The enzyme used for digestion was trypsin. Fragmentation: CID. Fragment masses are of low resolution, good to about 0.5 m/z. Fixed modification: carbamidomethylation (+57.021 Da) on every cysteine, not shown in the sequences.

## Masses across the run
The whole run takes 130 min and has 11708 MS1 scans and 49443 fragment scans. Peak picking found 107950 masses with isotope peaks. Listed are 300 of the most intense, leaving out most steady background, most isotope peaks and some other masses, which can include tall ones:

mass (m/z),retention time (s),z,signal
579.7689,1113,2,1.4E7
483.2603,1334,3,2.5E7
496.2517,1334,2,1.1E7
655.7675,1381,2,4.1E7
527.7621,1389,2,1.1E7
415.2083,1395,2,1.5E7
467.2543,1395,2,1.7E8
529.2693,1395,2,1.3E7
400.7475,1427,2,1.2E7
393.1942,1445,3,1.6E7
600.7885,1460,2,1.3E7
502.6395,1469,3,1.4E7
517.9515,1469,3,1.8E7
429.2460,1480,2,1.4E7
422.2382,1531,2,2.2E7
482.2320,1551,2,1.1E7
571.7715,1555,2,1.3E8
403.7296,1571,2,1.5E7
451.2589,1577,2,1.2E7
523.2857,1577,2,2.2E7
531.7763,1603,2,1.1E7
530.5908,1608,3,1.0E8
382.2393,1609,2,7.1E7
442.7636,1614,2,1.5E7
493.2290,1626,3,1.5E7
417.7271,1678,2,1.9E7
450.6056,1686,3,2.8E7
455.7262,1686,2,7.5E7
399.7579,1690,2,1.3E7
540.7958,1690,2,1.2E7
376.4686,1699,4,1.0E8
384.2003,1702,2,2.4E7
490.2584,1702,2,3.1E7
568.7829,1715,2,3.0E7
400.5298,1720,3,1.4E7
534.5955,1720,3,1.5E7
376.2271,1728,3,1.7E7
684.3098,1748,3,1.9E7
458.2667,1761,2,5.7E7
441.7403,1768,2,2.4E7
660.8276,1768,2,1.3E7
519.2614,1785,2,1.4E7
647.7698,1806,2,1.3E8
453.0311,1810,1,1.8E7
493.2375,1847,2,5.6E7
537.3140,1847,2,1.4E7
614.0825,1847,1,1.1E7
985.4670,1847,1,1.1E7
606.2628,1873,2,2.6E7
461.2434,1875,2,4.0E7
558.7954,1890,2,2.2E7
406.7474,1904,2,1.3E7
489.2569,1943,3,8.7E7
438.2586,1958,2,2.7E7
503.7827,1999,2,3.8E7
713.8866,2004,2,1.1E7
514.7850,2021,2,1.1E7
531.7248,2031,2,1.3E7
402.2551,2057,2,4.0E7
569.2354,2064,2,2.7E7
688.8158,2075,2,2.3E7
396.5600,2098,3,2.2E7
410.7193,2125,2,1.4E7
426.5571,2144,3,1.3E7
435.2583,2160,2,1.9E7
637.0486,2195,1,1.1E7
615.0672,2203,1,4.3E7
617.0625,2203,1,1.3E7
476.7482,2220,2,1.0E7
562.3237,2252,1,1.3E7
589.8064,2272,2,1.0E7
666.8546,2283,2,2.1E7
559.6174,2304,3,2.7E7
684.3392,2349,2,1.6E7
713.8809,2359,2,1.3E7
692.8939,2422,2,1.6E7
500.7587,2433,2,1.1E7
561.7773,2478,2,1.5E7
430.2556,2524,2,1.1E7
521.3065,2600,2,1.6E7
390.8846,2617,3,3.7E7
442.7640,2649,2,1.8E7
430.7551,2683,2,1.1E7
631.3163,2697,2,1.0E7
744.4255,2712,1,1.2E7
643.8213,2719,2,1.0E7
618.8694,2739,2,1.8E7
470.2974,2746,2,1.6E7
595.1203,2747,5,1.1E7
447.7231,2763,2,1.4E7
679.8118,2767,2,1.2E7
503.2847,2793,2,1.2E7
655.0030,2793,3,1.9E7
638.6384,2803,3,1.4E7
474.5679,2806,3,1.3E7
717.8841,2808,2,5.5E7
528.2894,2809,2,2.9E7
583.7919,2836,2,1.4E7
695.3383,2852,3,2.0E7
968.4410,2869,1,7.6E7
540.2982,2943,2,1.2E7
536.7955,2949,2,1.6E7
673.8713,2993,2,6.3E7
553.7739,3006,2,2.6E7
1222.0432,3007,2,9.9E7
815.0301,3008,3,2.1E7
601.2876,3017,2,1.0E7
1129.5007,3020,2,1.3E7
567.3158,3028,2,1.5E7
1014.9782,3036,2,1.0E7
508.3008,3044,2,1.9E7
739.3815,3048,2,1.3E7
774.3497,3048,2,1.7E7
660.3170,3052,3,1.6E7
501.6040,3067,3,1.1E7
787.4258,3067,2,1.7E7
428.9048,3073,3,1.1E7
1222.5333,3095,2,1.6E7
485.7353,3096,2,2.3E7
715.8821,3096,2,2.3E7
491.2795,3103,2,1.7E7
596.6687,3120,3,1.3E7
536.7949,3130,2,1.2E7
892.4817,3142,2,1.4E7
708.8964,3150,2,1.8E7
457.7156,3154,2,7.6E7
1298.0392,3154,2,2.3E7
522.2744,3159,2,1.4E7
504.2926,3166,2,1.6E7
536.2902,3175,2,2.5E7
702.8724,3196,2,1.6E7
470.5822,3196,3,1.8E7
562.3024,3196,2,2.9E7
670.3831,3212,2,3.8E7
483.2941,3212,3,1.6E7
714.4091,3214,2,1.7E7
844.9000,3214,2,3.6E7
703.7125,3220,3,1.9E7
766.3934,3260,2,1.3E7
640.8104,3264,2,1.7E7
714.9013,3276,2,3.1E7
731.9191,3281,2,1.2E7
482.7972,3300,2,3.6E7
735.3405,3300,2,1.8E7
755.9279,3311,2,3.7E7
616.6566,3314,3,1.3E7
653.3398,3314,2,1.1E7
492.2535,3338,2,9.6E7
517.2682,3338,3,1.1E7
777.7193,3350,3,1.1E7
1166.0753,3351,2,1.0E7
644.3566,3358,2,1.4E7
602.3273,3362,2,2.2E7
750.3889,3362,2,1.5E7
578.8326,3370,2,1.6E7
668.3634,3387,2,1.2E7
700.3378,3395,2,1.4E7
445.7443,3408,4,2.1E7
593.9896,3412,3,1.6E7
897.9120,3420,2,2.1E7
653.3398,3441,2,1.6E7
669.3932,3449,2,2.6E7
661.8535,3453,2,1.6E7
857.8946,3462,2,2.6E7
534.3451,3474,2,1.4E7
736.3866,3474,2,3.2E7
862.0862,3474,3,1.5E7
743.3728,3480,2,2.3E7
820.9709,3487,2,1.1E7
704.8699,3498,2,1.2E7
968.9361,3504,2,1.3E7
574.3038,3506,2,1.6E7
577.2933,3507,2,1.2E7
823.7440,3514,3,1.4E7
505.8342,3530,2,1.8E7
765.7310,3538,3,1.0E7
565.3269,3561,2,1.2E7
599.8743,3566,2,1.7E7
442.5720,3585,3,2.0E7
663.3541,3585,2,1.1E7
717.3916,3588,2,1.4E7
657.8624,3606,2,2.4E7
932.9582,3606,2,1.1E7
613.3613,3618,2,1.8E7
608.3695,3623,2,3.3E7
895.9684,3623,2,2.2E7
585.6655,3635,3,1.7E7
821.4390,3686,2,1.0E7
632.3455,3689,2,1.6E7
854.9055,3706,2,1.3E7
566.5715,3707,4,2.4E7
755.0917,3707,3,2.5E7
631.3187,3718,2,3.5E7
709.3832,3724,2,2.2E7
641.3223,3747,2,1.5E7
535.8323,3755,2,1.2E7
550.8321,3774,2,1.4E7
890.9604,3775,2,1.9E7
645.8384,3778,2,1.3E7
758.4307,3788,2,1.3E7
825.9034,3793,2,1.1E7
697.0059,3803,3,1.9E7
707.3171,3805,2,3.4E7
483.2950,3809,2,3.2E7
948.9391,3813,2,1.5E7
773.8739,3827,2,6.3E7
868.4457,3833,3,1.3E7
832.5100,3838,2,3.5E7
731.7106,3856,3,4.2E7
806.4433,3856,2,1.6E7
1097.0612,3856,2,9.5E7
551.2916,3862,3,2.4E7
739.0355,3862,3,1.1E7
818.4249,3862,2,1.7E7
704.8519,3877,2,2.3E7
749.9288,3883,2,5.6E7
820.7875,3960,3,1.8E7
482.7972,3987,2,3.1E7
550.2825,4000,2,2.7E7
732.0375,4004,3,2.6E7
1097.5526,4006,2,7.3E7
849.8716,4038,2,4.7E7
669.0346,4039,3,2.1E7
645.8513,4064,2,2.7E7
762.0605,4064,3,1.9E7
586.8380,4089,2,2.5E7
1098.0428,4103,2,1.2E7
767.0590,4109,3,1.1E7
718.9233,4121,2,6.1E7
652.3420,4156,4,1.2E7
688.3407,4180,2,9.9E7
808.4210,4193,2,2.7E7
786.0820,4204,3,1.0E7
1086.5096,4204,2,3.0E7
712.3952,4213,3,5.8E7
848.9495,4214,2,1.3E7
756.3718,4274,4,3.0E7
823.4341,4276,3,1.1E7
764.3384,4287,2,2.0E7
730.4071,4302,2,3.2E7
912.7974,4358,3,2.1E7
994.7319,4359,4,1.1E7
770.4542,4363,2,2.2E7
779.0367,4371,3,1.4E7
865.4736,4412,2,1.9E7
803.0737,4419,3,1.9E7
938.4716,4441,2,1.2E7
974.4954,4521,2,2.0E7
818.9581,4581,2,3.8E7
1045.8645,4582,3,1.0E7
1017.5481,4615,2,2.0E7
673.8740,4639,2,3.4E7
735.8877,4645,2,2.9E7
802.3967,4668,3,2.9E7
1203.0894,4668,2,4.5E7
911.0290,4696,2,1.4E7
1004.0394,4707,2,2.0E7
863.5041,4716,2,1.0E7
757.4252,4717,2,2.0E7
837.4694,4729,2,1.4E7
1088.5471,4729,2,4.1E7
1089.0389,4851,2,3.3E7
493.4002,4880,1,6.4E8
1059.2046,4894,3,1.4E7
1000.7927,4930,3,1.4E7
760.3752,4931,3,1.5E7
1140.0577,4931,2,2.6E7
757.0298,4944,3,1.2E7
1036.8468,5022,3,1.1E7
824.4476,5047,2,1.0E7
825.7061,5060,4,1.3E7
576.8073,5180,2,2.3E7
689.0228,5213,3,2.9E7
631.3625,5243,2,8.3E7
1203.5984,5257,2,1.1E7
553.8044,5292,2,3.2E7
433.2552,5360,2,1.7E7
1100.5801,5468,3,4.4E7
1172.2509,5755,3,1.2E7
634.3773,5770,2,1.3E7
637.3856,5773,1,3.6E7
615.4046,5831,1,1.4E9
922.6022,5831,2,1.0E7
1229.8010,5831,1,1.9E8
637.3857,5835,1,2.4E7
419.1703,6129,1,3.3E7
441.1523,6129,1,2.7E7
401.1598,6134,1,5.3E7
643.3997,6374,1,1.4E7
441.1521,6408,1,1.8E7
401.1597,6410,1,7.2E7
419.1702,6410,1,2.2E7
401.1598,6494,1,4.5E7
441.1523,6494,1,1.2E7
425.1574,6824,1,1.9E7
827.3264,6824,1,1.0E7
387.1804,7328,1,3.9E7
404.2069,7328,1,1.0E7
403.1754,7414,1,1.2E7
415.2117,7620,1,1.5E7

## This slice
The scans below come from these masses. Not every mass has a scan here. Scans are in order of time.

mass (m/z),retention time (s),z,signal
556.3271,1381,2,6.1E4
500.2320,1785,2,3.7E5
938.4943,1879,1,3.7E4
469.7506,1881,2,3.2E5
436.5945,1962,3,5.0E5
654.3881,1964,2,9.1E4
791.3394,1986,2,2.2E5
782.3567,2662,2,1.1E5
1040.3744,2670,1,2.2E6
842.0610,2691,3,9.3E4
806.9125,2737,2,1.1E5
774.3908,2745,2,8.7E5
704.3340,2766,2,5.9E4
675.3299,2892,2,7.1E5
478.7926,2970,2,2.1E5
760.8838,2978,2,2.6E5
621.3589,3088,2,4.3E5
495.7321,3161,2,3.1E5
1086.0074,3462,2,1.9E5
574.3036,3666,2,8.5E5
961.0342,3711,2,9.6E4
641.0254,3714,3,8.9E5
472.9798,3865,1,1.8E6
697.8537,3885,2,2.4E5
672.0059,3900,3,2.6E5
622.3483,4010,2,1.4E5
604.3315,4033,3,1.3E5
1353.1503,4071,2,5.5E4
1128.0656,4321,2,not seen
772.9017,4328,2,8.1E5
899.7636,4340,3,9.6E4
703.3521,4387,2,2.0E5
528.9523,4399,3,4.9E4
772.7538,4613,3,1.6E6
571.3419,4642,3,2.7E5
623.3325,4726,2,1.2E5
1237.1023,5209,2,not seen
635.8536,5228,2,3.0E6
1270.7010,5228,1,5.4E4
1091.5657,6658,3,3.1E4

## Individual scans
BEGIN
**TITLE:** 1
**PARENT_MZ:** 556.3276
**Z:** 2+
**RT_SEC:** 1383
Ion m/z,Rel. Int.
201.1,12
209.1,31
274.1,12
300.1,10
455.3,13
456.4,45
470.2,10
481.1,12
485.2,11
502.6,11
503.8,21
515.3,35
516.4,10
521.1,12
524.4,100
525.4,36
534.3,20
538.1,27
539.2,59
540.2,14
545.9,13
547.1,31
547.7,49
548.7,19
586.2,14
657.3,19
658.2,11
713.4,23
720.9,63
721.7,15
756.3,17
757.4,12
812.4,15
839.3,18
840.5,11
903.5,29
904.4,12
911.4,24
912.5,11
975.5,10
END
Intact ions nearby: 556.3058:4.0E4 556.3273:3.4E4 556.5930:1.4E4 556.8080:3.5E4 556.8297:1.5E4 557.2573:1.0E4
Interpretation: TVVVSTAHGLK (fair, 75%); or something unlisted (speculative, 25%)
Peak labels: {"b(2)": 201.1, "b(3)": 300.1, "y(9)++": 456.4, "p-H2O++": 547.7, "y(7)": 713.4, "y(8)": 812.4, "y(9)": 911.4, "y(9) isotope": 912.5}

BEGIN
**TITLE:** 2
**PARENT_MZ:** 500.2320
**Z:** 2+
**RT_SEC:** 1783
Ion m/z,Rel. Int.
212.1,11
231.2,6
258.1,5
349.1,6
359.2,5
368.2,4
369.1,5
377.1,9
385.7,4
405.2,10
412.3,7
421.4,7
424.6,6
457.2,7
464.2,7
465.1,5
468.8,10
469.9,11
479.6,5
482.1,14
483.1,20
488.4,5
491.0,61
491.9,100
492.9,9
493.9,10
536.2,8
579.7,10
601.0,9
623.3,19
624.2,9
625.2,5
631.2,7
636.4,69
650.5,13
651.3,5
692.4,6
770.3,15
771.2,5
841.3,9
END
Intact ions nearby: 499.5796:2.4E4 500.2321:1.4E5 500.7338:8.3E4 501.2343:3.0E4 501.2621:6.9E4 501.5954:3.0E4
Interpretation: GTAFSMTER (firm, 99%)
Peak labels: {"b(3)-H2O": 212.1, "b(4)-H2O": 359.2, "b(4)": 377.1, "y(6)++": 385.7, "y(3)": 405.2, "y(7)++": 421.4, "b(5)": 464.2, "p-H2O++": 491.0, "y(4)": 536.2, "y(5)": 623.3, "y(5) isotope": 624.2, "y(6)": 770.3, "y(6) isotope": 771.2, "y(7)": 841.3}

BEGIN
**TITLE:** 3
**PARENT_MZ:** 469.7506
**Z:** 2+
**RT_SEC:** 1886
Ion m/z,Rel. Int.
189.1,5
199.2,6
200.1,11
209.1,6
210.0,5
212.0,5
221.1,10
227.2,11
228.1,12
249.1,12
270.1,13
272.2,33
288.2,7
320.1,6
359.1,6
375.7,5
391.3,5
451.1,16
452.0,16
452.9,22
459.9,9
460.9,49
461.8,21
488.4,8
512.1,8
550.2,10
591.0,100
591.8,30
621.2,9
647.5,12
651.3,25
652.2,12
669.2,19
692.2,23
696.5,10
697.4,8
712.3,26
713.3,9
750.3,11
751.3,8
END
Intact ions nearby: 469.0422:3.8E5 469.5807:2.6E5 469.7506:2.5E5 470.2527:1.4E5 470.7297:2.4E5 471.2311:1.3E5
Interpretation: STVYEALR (firm, 98%)
Peak labels: {"b(2)": 189.1, "b(3)-H2O or y(2)-H2O": 270.1, "y(3)": 359.1, "y(6)++": 375.7, "b(4)": 451.1, "p-H2O++": 460.9, "y(4)": 488.4, "y(5) or b(6)": 651.3, "y(6)": 750.3}

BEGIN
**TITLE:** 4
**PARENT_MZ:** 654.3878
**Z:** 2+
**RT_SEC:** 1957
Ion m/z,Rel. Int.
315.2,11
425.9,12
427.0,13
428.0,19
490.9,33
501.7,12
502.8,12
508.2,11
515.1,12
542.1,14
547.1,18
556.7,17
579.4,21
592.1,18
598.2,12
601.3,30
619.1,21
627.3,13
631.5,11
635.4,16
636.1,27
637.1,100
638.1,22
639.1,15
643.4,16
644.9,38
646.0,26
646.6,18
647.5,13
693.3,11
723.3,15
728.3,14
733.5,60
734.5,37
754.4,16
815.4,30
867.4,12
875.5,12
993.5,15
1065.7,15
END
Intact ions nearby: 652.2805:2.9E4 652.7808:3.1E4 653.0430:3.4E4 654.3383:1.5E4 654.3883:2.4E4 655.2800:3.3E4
Interpretation: VVEIIARPDAPK (good, 90%)
Peak labels: {"y(3)": 315.2, "y(9)++": 490.9, "y(7)": 754.4, "y(8)": 867.4, "b(9)": 993.5}

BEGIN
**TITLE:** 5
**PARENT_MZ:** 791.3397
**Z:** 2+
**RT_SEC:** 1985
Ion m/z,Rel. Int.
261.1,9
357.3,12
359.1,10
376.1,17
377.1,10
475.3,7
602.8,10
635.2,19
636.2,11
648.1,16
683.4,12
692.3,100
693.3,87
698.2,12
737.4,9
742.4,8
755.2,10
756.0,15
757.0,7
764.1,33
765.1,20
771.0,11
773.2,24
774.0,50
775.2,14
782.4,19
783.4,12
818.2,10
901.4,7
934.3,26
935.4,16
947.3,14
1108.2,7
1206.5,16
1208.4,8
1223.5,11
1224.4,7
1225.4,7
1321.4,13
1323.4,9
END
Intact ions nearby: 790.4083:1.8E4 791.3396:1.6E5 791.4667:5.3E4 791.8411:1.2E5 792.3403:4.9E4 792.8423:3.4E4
Interpretation: VVCCEGLECVDNK (firm, 99%)
Peak labels: {"y(2)": 261.1, "b(3)": 359.1, "y(3)": 376.1, "y(4)": 475.3, "y(5)": 635.2, "b(5)": 648.1, "y(11)++": 692.3, "y(6)": 764.1, "y(6) isotope": 765.1, "p-H2O++": 782.4, "b(7)": 818.2, "y(8)": 934.3, "y(8) isotope": 935.4, "b(8)": 947.3, "b(10)": 1206.5, "y(10)": 1223.5, "y(10) isotope": 1224.4, "b(11)": 1321.4}

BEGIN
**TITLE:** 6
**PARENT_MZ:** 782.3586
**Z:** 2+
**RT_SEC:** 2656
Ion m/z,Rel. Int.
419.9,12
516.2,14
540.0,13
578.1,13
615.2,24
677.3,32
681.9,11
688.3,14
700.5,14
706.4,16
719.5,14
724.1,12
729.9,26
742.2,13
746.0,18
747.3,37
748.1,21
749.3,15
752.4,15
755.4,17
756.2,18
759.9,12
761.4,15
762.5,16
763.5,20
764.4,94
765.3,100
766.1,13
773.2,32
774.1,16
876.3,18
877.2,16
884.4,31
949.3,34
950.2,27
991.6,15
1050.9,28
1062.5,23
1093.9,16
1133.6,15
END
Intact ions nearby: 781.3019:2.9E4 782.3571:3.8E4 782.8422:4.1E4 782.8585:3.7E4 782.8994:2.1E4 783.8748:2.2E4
Interpretation: GCNVALGWQGNMEK (good, 90%)
Peak labels: {"y(5)": 578.1, "b(6)": 615.2, "y(6)-H2O": 688.3, "y(6)": 706.4, "p-H2O++": 773.2, "y(8)": 949.3, "y(9)": 1062.5, "y(10)": 1133.6}

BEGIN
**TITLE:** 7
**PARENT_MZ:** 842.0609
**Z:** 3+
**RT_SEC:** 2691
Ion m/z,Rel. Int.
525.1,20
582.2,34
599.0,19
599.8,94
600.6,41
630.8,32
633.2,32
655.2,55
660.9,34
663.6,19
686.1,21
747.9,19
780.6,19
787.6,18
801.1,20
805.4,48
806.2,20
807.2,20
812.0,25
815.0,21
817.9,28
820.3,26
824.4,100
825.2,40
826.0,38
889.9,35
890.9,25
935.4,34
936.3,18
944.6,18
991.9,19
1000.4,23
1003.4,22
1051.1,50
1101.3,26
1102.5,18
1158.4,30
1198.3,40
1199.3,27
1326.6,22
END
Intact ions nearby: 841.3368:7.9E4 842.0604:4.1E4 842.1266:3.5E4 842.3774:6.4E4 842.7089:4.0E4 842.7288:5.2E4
Interpretation: PLVISHEGASGDYPSCTDISYQK (good, 90%)
Peak labels: {"y(4)": 525.1, "b(12)++": 582.2, "y(10)++": 599.8, "b(13)++": 663.6, "b(19)++": 1000.4, "y(19)++": 1051.1, "y(9)": 1101.3, "y(9) isotope": 1102.5, "y(10)": 1198.3, "y(10) isotope": 1199.3, "b(13)": 1326.6}

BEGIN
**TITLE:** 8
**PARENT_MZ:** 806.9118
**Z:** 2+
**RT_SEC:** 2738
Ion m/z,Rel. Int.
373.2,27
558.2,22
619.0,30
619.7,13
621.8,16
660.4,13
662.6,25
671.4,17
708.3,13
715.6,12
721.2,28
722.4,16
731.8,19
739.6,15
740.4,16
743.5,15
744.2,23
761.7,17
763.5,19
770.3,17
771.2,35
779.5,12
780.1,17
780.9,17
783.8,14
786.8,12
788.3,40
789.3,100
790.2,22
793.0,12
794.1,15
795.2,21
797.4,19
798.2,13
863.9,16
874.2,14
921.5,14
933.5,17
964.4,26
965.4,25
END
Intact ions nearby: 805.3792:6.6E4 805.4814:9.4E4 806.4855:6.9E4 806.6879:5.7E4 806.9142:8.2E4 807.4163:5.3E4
Interpretation: LVFSSSATVYGQPEK (good, 90%)
Peak labels: {"y(3)": 373.2, "y(5)": 558.2, "y(6)": 721.2, "y(6) isotope": 722.4, "y(8)": 921.5}

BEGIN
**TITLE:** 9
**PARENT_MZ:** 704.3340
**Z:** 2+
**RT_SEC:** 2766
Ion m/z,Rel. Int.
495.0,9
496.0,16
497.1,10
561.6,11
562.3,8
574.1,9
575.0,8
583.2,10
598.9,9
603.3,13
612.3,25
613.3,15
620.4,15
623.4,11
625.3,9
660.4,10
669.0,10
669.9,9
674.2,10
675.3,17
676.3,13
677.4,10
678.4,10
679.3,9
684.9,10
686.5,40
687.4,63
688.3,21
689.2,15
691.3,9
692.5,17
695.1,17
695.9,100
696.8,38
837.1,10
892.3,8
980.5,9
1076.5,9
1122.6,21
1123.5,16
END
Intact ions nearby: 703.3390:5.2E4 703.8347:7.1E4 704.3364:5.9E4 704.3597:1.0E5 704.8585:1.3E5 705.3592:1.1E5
Interpretation: none found

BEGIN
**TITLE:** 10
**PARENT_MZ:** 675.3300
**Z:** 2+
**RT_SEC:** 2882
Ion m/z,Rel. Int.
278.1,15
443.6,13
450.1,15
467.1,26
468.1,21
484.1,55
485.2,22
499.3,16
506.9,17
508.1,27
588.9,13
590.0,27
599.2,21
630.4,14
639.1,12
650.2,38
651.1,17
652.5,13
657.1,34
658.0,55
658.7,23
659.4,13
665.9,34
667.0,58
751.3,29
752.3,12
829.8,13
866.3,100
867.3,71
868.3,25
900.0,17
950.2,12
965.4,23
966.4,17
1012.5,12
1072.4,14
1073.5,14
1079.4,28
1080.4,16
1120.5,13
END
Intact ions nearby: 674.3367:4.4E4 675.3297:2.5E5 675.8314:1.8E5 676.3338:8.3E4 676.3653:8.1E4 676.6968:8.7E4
Interpretation: GNVNVDTPFGAMK (firm, 99%)
Peak labels: {"y(2)": 278.1, "b(5)-NH3": 467.1, "b(5)": 484.1, "b(5) isotope": 485.2, "y(11)++": 590.0, "b(6)": 599.2, "y(6)": 650.2, "y(6) isotope": 651.1, "p-H2O++": 665.9, "y(7)": 751.3, "y(7) isotope": 752.3, "y(8)": 866.3, "y(8) isotope": 867.3, "y(9)": 965.4, "y(9) isotope": 966.4, "b(11)": 1072.4, "y(10)": 1079.4, "y(10) isotope": 1080.4}

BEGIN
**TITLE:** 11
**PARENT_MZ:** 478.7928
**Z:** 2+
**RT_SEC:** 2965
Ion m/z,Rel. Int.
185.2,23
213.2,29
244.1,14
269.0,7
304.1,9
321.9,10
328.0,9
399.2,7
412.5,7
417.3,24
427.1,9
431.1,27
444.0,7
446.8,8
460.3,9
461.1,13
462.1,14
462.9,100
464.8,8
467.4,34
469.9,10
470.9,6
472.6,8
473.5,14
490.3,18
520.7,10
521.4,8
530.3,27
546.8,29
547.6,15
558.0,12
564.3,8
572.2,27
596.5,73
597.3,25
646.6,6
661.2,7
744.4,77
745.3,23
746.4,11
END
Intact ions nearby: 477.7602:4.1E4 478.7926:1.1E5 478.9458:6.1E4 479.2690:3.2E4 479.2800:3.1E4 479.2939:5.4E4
Interpretation: LVDVLLER (firm, 98%)
Peak labels: {"a(2)": 185.2, "b(2)": 213.2, "y(2)": 304.1, "y(3)": 417.3, "b(4)": 427.1, "p-H2O++": 469.9, "y(4)": 530.3, "y(6)": 744.4, "y(6) isotope": 745.3}

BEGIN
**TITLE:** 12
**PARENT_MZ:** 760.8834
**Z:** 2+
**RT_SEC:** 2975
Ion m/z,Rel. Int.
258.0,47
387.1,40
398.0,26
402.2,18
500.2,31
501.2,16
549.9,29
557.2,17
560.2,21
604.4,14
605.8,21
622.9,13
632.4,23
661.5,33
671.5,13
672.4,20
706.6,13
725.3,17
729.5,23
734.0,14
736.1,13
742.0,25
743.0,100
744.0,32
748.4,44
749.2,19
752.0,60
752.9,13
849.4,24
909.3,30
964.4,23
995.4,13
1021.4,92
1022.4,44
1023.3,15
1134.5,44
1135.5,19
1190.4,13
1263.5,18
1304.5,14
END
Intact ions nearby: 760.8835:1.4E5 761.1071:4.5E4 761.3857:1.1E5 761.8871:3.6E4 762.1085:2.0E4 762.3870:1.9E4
Interpretation: AWELGDTSTSAALAK (firm, 99%)
Peak labels: {"b(2)": 258.0, "b(3)": 387.1, "y(4)": 402.2, "b(4)": 500.2, "b(5)": 557.2, "y(6)": 560.2, "y(13)++": 632.4, "y(7)": 661.5, "b(6)": 672.4, "y(14)++": 725.3, "y(8)": 748.4, "y(8) isotope": 749.2, "p-H2O++": 752.0, "y(9)": 849.4, "y(10)": 964.4, "y(11)": 1021.4, "y(11) isotope": 1022.4, "y(12)": 1134.5, "y(12) isotope": 1135.5, "b(12)": 1190.4, "y(13)": 1263.5}

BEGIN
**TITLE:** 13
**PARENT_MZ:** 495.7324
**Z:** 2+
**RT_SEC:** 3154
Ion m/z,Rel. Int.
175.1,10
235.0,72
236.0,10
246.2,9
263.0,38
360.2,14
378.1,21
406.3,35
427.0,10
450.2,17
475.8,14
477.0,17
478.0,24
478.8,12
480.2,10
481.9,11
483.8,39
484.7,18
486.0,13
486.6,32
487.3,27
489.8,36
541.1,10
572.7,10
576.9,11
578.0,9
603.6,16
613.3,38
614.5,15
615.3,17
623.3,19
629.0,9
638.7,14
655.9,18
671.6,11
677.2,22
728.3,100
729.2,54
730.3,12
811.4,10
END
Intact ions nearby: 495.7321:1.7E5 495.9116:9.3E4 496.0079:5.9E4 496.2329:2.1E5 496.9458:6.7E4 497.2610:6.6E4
Interpretation: DFDYGFVK (good, 95%)
Peak labels: {"a(2)": 235.0, "y(2)": 246.2, "b(2)": 263.0, "b(3)": 378.1, "y(4)": 450.2, "p-H2O++": 486.6, "b(4)": 541.1, "y(5)": 613.3, "y(5) isotope": 614.5, "y(6)": 728.3, "y(6) isotope": 729.2}

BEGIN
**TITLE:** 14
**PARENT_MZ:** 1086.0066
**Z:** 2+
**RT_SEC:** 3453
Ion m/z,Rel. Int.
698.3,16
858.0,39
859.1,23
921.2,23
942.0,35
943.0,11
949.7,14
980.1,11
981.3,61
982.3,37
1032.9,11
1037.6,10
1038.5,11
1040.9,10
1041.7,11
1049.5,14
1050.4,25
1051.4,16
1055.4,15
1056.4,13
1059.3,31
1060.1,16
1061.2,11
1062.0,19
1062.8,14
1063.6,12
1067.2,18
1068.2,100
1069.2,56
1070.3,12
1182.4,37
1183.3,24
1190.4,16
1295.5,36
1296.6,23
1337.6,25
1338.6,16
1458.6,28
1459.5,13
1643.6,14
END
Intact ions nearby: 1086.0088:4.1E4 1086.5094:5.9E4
Interpretation: TPTEVNAYLNSPGEYASAMR (good, 90%)
Peak labels: {"y(6)": 698.3, "y(9)": 981.3, "y(9) isotope": 982.3, "y(10)-H2O": 1050.4, "y(10)-H2O isotope": 1051.4, "y(10)": 1068.2, "y(10) isotope": 1069.2, "y(11)": 1182.4, "y(11) isotope": 1183.3, "b(11)": 1190.4, "y(12)": 1295.5, "y(12) isotope": 1296.6, "y(13)": 1458.6, "y(13) isotope": 1459.5, "y(15)": 1643.6}

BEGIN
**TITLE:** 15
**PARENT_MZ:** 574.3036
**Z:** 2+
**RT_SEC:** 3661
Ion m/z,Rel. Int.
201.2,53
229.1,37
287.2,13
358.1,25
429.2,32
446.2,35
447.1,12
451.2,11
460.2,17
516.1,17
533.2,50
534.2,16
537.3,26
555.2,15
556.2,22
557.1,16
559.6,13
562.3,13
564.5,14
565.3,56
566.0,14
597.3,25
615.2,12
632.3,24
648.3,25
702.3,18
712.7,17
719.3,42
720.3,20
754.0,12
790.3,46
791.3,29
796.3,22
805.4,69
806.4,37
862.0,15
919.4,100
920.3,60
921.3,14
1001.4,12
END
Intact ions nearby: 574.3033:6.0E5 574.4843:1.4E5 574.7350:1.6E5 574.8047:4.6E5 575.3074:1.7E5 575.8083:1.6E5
Interpretation: DIEASVSWLK (firm, 99%)
Peak labels: {"a(2)": 201.2, "b(2)": 229.1, "b(3)": 358.1, "b(4)": 429.2, "y(3)": 446.2, "y(3) isotope": 447.1, "y(8)++": 460.2, "b(5)": 516.1, "y(4)": 533.2, "y(4) isotope": 534.2, "p-H2O++": 565.3, "b(6)-H2O": 597.3, "b(6)": 615.2, "y(5)": 632.3, "b(7) or y(6)-NH3": 702.3, "y(6)": 719.3, "y(6) isotope": 720.3, "y(7)": 790.3, "y(7) isotope": 791.3, "y(8)": 919.4, "y(8) isotope": 920.3, "b(9)": 1001.4}

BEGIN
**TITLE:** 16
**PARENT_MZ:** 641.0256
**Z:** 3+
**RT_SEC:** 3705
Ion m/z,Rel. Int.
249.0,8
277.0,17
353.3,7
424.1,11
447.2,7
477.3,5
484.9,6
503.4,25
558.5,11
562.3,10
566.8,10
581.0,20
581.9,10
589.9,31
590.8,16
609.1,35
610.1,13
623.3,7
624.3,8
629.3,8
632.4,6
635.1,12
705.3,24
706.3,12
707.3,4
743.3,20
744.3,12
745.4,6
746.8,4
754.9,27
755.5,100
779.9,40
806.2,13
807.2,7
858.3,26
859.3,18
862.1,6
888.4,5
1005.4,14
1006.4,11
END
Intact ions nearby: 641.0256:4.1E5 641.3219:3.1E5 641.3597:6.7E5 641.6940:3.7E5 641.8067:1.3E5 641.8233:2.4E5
Interpretation: KVVIFGVPGAFTPTCSLK (good, 90%)
Peak labels: {"y(6)++": 353.3, "y(8)++": 477.3, "b(10)++": 484.9, "b(11)++": 558.5, "y(11)++": 589.9, "b(12)++": 609.1, "p-H2O+++": 635.1, "y(6)": 705.3, "y(6) isotope": 706.3, "b(7)": 743.3, "b(7) isotope": 744.3, "y(7)": 806.2, "y(7) isotope": 807.2}

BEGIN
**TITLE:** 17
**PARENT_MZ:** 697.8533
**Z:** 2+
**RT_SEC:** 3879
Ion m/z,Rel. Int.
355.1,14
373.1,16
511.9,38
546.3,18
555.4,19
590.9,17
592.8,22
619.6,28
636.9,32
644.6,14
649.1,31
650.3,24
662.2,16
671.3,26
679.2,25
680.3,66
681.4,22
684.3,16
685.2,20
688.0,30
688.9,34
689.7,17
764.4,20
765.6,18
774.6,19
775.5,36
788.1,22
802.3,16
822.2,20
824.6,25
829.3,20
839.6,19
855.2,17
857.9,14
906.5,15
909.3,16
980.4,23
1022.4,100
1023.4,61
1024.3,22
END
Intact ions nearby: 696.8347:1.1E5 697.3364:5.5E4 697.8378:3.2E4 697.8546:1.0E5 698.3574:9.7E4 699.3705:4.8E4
Interpretation: VDASPYLTELMR (good, 90%)
Peak labels: {"b(4)-H2O": 355.1, "b(4)": 373.1, "y(8)++": 511.9, "y(9)++": 555.4, "y(10)++": 590.9, "y(5)": 649.1, "p-H2O++": 688.9, "b(8)-H2O": 829.3, "y(8)": 1022.4, "y(8) isotope": 1023.4}

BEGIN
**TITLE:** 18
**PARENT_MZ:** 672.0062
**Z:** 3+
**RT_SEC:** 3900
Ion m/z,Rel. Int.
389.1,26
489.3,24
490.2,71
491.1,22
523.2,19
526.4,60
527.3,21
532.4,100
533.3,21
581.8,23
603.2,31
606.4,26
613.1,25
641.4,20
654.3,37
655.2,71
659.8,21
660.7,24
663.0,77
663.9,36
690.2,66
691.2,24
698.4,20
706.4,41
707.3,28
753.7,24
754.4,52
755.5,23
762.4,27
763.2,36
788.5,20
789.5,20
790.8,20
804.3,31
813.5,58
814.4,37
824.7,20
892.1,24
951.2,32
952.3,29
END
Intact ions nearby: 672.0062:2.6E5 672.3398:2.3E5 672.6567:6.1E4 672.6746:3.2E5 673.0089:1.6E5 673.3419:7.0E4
Interpretation: GQVDHWVEPYLSITVDR (good, 90%)
Peak labels: {"y(3)": 389.1, "y(4)": 490.2, "y(4) isotope": 491.1, "y(9)-H2O++": 523.2, "y(9)++": 532.4, "y(5)": 603.2, "b(10)++": 606.4, "b(11)++": 663.0, "y(6)": 690.2, "y(6) isotope": 691.2, "b(12)++": 706.4, "b(13)++": 763.2, "b(14)-H2O++ or b(7)-H2O": 804.3, "b(14)++": 813.5, "b(8)": 951.2}

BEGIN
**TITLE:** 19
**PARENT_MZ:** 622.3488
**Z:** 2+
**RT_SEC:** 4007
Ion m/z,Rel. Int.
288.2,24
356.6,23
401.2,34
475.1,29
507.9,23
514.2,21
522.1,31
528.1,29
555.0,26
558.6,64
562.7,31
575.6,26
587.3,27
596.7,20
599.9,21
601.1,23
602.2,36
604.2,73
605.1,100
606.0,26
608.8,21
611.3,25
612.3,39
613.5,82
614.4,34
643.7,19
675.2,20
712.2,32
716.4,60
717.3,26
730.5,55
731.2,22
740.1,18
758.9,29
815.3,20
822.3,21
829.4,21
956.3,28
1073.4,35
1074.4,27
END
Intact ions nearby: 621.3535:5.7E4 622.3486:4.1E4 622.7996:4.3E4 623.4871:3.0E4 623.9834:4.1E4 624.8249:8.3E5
Interpretation: AVDELDSLLLR (firm, 99%)
Peak labels: {"y(2)": 288.2, "y(3)": 401.2, "y(4)": 514.2, "b(5)": 528.1, "y(5)": 601.1, "p-H2O++": 613.5, "b(7)-H2O": 712.2, "y(6)": 716.4, "y(6) isotope": 717.3, "a(8)": 815.3, "y(7)": 829.4, "b(9)": 956.3, "y(9)": 1073.4, "y(9) isotope": 1074.4}

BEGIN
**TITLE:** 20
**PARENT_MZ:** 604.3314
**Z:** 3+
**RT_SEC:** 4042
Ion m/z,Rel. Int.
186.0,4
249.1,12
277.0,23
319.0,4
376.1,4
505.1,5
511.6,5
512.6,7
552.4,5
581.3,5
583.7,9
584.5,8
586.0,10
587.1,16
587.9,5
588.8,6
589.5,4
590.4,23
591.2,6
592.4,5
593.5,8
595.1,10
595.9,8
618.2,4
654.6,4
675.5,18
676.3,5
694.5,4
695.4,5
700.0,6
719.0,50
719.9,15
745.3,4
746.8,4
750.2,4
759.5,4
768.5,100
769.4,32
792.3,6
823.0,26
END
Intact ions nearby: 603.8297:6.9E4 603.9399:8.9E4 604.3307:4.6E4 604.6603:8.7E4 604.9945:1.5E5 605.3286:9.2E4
Interpretation: none found

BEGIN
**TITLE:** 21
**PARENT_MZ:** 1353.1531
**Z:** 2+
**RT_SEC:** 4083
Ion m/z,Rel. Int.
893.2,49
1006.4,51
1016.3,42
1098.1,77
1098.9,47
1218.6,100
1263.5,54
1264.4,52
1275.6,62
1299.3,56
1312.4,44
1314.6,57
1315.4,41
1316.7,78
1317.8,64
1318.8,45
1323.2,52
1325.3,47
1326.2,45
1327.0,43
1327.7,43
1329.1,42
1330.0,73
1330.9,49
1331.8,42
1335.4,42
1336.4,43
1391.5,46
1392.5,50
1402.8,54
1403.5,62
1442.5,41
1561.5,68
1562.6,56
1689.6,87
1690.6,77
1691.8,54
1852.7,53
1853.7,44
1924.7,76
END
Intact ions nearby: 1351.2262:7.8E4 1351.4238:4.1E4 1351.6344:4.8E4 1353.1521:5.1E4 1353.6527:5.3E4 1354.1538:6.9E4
Interpretation: GVNPDEAVAYGAAVQGSILSGEGGEETK (good, 90%)
Peak labels: {"y(9)": 893.2, "y(10)": 1006.4, "b(10)": 1016.3, "y(13)": 1263.5, "y(13) isotope": 1264.4, "b(14)": 1314.6, "b(14) isotope": 1315.4, "y(14)": 1391.5, "y(14) isotope": 1392.5, "b(15)": 1442.5, "y(16)": 1561.5, "y(16) isotope": 1562.6, "y(18)": 1689.6, "y(18) isotope": 1690.6, "y(19)": 1852.7, "y(19) isotope": 1853.7}

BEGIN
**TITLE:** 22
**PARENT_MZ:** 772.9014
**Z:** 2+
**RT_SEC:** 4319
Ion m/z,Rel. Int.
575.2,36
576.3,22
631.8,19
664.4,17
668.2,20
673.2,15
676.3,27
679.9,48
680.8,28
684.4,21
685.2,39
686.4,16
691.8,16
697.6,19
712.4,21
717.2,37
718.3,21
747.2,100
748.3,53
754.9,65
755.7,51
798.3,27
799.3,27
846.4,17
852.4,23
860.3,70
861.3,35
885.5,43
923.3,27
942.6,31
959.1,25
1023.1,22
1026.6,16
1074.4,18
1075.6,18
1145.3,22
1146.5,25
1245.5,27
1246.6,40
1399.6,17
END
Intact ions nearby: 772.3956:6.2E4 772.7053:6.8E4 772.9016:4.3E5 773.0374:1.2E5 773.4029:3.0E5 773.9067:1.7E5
Interpretation: DALGNDVIATEWLK (firm, 99%)
Peak labels: {"y(4)": 575.2, "b(7)-NH3": 668.2, "y(5)": 676.3, "y(12)++": 679.9, "b(7)": 685.2, "b(7) isotope": 686.4, "y(6)": 747.2, "y(6) isotope": 748.3, "b(8)": 798.3, "b(9)-NH3": 852.4, "y(7)": 860.3, "y(7) isotope": 861.3, "y(9)": 1074.4, "y(11)": 1245.5}

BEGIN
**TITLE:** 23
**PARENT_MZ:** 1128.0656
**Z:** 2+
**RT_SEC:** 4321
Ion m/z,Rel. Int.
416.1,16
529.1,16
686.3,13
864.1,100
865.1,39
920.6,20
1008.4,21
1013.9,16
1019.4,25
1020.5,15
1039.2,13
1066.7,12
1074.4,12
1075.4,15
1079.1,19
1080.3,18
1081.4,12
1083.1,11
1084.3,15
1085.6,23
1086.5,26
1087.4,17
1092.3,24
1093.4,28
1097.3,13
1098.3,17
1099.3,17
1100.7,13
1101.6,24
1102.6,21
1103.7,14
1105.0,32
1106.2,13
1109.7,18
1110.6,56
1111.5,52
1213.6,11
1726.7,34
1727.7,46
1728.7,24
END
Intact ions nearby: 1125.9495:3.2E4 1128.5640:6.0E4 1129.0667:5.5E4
Interpretation: DNWLPEGPITIGVTSGASTPDK (tentative, 60%); or something unlisted (tentative, 40%)
Peak labels: {"b(3)": 416.1, "b(4)": 529.1, "y(18)++": 864.1, "y(19)++": 920.6, "y(20)++": 1013.9, "y(11)": 1019.4, "y(11) isotope": 1020.5, "y(18)": 1726.7}

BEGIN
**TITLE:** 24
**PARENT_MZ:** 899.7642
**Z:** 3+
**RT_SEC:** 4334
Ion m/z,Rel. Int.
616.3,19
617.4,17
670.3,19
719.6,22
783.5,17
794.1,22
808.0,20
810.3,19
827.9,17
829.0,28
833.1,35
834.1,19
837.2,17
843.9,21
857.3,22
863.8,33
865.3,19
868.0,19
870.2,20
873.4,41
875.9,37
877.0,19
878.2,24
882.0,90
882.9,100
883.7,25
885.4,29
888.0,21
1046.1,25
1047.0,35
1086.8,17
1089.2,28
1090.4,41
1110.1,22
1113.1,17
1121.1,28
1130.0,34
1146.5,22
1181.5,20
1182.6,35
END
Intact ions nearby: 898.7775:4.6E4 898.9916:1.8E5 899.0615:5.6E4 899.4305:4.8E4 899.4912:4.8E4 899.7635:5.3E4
Interpretation: unidentified

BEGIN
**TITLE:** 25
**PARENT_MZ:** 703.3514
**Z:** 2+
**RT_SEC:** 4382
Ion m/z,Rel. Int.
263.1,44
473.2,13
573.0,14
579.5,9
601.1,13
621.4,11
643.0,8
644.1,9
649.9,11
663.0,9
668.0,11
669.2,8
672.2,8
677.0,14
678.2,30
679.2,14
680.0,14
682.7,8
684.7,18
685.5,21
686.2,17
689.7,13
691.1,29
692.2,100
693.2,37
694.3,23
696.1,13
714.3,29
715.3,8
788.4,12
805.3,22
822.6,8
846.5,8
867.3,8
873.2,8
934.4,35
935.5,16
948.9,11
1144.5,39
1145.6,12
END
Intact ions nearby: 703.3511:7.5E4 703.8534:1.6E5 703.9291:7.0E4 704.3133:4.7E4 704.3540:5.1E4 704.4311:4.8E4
Interpretation: NQLTGSIPDSFGGL (tentative, 60%); or something unlisted (tentative, 40%)
Peak labels: {"b(6)": 601.1, "a(7)": 686.2, "y(7)": 692.2, "y(7) isotope": 693.2, "b(7)-H2O": 696.1, "b(7)": 714.3, "b(7) isotope": 715.3, "y(8)": 805.3}

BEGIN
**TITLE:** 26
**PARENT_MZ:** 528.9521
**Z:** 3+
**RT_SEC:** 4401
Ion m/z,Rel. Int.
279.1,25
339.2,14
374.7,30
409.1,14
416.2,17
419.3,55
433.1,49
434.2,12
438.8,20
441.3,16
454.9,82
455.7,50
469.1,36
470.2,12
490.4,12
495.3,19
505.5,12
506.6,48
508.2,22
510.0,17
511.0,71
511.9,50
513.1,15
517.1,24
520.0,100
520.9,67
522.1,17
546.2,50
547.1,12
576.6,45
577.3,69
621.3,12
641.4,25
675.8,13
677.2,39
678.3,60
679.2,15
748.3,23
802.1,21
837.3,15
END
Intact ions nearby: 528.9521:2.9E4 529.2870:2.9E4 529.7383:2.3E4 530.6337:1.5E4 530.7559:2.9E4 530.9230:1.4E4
Interpretation: DLRPELIAMLEER (firm, 99%)
Peak labels: {"y(5)++": 339.2, "y(6)++": 374.7, "y(3)-NH3": 416.2, "b(7)++": 419.3, "y(3)": 433.1, "y(3) isotope": 434.2, "b(8)++": 454.9, "b(9)++": 520.0, "y(4)": 546.2, "y(4) isotope": 547.1, "b(10)++": 577.3, "b(11)++": 641.4, "y(5)": 677.2, "y(6)": 748.3, "b(7)": 837.3}

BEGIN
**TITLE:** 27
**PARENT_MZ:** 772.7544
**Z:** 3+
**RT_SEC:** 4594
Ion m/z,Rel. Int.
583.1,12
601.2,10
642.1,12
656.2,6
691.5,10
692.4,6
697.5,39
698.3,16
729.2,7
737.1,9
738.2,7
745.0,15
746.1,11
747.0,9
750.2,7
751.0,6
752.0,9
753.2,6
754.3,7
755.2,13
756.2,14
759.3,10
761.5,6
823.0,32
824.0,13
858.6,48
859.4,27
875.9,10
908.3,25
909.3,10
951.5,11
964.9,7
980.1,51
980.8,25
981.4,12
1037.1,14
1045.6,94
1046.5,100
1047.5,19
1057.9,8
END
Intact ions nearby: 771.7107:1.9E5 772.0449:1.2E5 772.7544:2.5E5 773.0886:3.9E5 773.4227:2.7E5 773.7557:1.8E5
Interpretation: ILMGSVASYVMSNAHVPVTIVK (firm, 99%)
Peak labels: {"b(6)-H2O or y(11)++": 583.1, "b(6)": 601.2, "y(6)": 656.2, "y(13)++": 698.3, "y(7)": 755.2, "b(8)": 759.3, "y(15)++": 823.0, "y(16)++": 858.6, "y(17)++": 908.3, "y(18)++": 951.5, "y(19)++": 980.1, "y(20)++": 1045.6}

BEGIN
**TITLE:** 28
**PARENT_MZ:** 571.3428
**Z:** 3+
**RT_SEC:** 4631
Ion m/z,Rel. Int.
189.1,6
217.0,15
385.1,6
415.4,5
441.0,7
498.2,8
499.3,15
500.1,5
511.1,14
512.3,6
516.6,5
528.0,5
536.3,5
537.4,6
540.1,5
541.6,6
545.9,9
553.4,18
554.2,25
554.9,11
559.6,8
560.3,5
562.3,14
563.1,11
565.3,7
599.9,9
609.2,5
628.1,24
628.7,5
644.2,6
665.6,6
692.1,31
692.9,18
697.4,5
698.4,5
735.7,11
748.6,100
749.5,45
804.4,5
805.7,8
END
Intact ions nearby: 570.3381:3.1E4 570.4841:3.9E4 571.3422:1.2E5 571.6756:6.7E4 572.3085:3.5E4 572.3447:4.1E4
Interpretation: SELQFLALLPSLRPK (firm, 99%)
Peak labels: {"a(2)": 189.1, "b(2)": 217.0, "y(9)++": 498.2, "b(9)-H2O++ or y(13)+++": 499.3, "y(10)++": 554.2, "y(11)++": 628.1, "y(12)++": 692.1, "y(6)": 697.4, "y(13)++": 748.6}

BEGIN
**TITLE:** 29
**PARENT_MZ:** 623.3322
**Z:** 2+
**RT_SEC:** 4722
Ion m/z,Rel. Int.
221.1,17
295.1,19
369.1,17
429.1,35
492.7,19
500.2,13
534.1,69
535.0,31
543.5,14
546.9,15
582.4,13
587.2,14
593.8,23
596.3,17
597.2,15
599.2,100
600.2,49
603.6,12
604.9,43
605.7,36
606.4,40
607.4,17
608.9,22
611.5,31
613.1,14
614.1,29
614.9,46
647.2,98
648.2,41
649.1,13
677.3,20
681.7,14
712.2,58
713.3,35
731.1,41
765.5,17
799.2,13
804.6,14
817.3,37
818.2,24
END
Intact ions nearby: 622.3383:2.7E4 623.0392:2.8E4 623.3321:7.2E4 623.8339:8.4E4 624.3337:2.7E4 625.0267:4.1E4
Interpretation: SELVGLLSEDAI (good, 90%)
Peak labels: {"b(4)": 429.1, "y(5)": 534.1, "y(5) isotope": 535.0, "b(6)": 599.2, "b(6) isotope": 600.2, "p-H2O++": 614.1, "y(6)": 647.2, "y(6) isotope": 648.2, "b(7)": 712.2, "b(7) isotope": 713.3, "b(8) or y(8)-H2O": 799.2, "y(8)": 817.3, "y(8) isotope": 818.2}

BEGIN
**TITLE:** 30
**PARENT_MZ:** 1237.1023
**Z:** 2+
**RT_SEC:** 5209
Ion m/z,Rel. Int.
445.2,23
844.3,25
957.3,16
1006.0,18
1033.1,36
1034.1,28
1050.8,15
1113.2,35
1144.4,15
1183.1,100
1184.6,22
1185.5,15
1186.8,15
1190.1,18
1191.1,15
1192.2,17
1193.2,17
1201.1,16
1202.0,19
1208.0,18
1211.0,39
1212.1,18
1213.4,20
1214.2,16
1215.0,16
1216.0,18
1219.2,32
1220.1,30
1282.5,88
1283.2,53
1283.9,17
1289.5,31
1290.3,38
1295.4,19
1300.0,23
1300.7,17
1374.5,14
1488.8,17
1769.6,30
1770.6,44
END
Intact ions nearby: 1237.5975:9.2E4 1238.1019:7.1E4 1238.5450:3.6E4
Interpretation: LFLSENPGELDDWLGDLNPNSK (good, 90%)
Peak labels: {"y(4)": 445.2, "y(8)": 844.3, "y(9)": 957.3, "y(19)++": 1050.8, "y(16)": 1769.6}

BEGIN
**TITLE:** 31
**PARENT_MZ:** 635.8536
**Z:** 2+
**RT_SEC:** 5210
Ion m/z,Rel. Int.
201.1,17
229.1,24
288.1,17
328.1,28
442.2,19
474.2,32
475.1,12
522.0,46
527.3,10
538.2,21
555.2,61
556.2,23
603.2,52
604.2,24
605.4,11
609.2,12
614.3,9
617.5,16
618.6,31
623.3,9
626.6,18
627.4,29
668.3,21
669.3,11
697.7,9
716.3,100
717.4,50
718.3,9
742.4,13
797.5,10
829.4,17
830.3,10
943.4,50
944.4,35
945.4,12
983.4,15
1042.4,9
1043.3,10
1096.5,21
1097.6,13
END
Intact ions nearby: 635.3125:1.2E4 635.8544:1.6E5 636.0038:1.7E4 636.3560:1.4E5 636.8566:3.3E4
Interpretation: DLVNILEDAIR (firm, 99%)
Peak labels: {"a(2)": 201.1, "b(2)": 229.1, "y(2)": 288.1, "b(3)": 328.1, "b(4)": 442.2, "y(4)": 474.2, "y(4) isotope": 475.1, "y(9)++": 522.0, "a(5)": 527.3, "b(5)-NH3": 538.2, "b(5)": 555.2, "b(5) isotope": 556.2, "y(5)": 603.2, "y(5) isotope": 604.2, "b(6)": 668.3, "b(6) isotope": 669.3, "y(6)": 716.3, "y(6) isotope": 717.4, "b(7)": 797.5, "y(7)": 829.4, "y(7) isotope": 830.3, "y(8)": 943.4, "y(8) isotope": 944.4, "b(9)": 983.4, "y(9)": 1042.4, "b(10)": 1096.5, "b(10) isotope": 1097.6}

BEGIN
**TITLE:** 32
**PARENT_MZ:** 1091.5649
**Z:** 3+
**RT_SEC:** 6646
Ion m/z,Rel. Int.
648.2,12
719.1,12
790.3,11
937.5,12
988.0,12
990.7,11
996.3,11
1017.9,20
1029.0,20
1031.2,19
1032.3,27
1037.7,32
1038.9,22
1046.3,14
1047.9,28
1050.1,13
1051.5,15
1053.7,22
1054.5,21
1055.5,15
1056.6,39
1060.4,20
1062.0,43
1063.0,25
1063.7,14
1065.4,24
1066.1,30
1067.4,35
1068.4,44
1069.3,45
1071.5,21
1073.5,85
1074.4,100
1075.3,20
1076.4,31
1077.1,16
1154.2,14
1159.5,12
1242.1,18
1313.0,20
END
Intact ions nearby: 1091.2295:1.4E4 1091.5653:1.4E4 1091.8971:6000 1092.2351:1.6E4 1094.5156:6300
Interpretation: GVAVAGVDGEPVTLTEPISEAIASAFAAWLSDK with an M+1 precursor (tentative, 55%); or GVAVAGVEGEPVTLTEPVSEAIASAFAAWLSDK with an M+1 precursor (speculative, 5%); or something unlisted (tentative, 40%)
The evidence is split between these peptides.
Peak labels, taking the likeliest candidate: {"y(5)": 648.2, "y(7)": 790.3, "y(8)": 937.5, "b(21)-H2O++": 988.0, "b(12)": 1051.5, "b(22)++": 1053.7, "y(20)++": 1060.4, "b(26)++": 1242.1, "b(28)++": 1313.0}

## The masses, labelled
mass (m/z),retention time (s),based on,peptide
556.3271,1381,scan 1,TVVVSTAHGLK (uncertain)
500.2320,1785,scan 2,GTAFSMTER
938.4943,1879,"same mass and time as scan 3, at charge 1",STVYEALR
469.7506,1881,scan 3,STVYEALR
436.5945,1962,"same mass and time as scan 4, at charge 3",VVEIIARPDAPK
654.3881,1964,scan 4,VVEIIARPDAPK
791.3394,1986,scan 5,VVCCEGLECVDNK
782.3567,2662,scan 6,GCNVALGWQGNMEK
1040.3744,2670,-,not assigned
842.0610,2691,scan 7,PLVISHEGASGDYPSCTDISYQK
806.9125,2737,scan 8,LVFSSSATVYGQPEK
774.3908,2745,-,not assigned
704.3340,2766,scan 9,not assigned
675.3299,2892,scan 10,GNVNVDTPFGAMK
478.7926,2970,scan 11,LVDVLLER
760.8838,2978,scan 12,AWELGDTSTSAALAK
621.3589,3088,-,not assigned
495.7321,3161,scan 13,DFDYGFVK
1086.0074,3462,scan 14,TPTEVNAYLNSPGEYASAMR
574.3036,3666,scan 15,DIEASVSWLK
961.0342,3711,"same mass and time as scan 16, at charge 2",KVVIFGVPGAFTPTCSLK
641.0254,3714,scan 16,KVVIFGVPGAFTPTCSLK
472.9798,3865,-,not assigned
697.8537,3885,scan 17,VDASPYLTELMR
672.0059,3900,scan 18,GQVDHWVEPYLSITVDR
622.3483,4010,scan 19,AVDELDSLLLR
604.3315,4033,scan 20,not assigned
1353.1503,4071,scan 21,GVNPDEAVAYGAAVQGSILSGEGGEETK
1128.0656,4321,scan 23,DNWLPEGPITIGVTSGASTPDK (uncertain)
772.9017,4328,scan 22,DALGNDVIATEWLK
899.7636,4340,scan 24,not assigned
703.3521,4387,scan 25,NQLTGSIPDSFGGL (uncertain)
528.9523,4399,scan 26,DLRPELIAMLEER
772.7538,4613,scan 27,ILMGSVASYVMSNAHVPVTIVK
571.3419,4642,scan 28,SELQFLALLPSLRPK
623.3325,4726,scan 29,SELVGLLSEDAI
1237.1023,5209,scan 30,LFLSENPGELDDWLGDLNPNSK
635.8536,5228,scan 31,DLVNILEDAIR
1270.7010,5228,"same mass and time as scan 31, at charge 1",DLVNILEDAIR
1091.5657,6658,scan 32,GVAVAGVDGEPVTLTEPISEAIASAFAAWLSDK with an M+1 precursor (uncertain)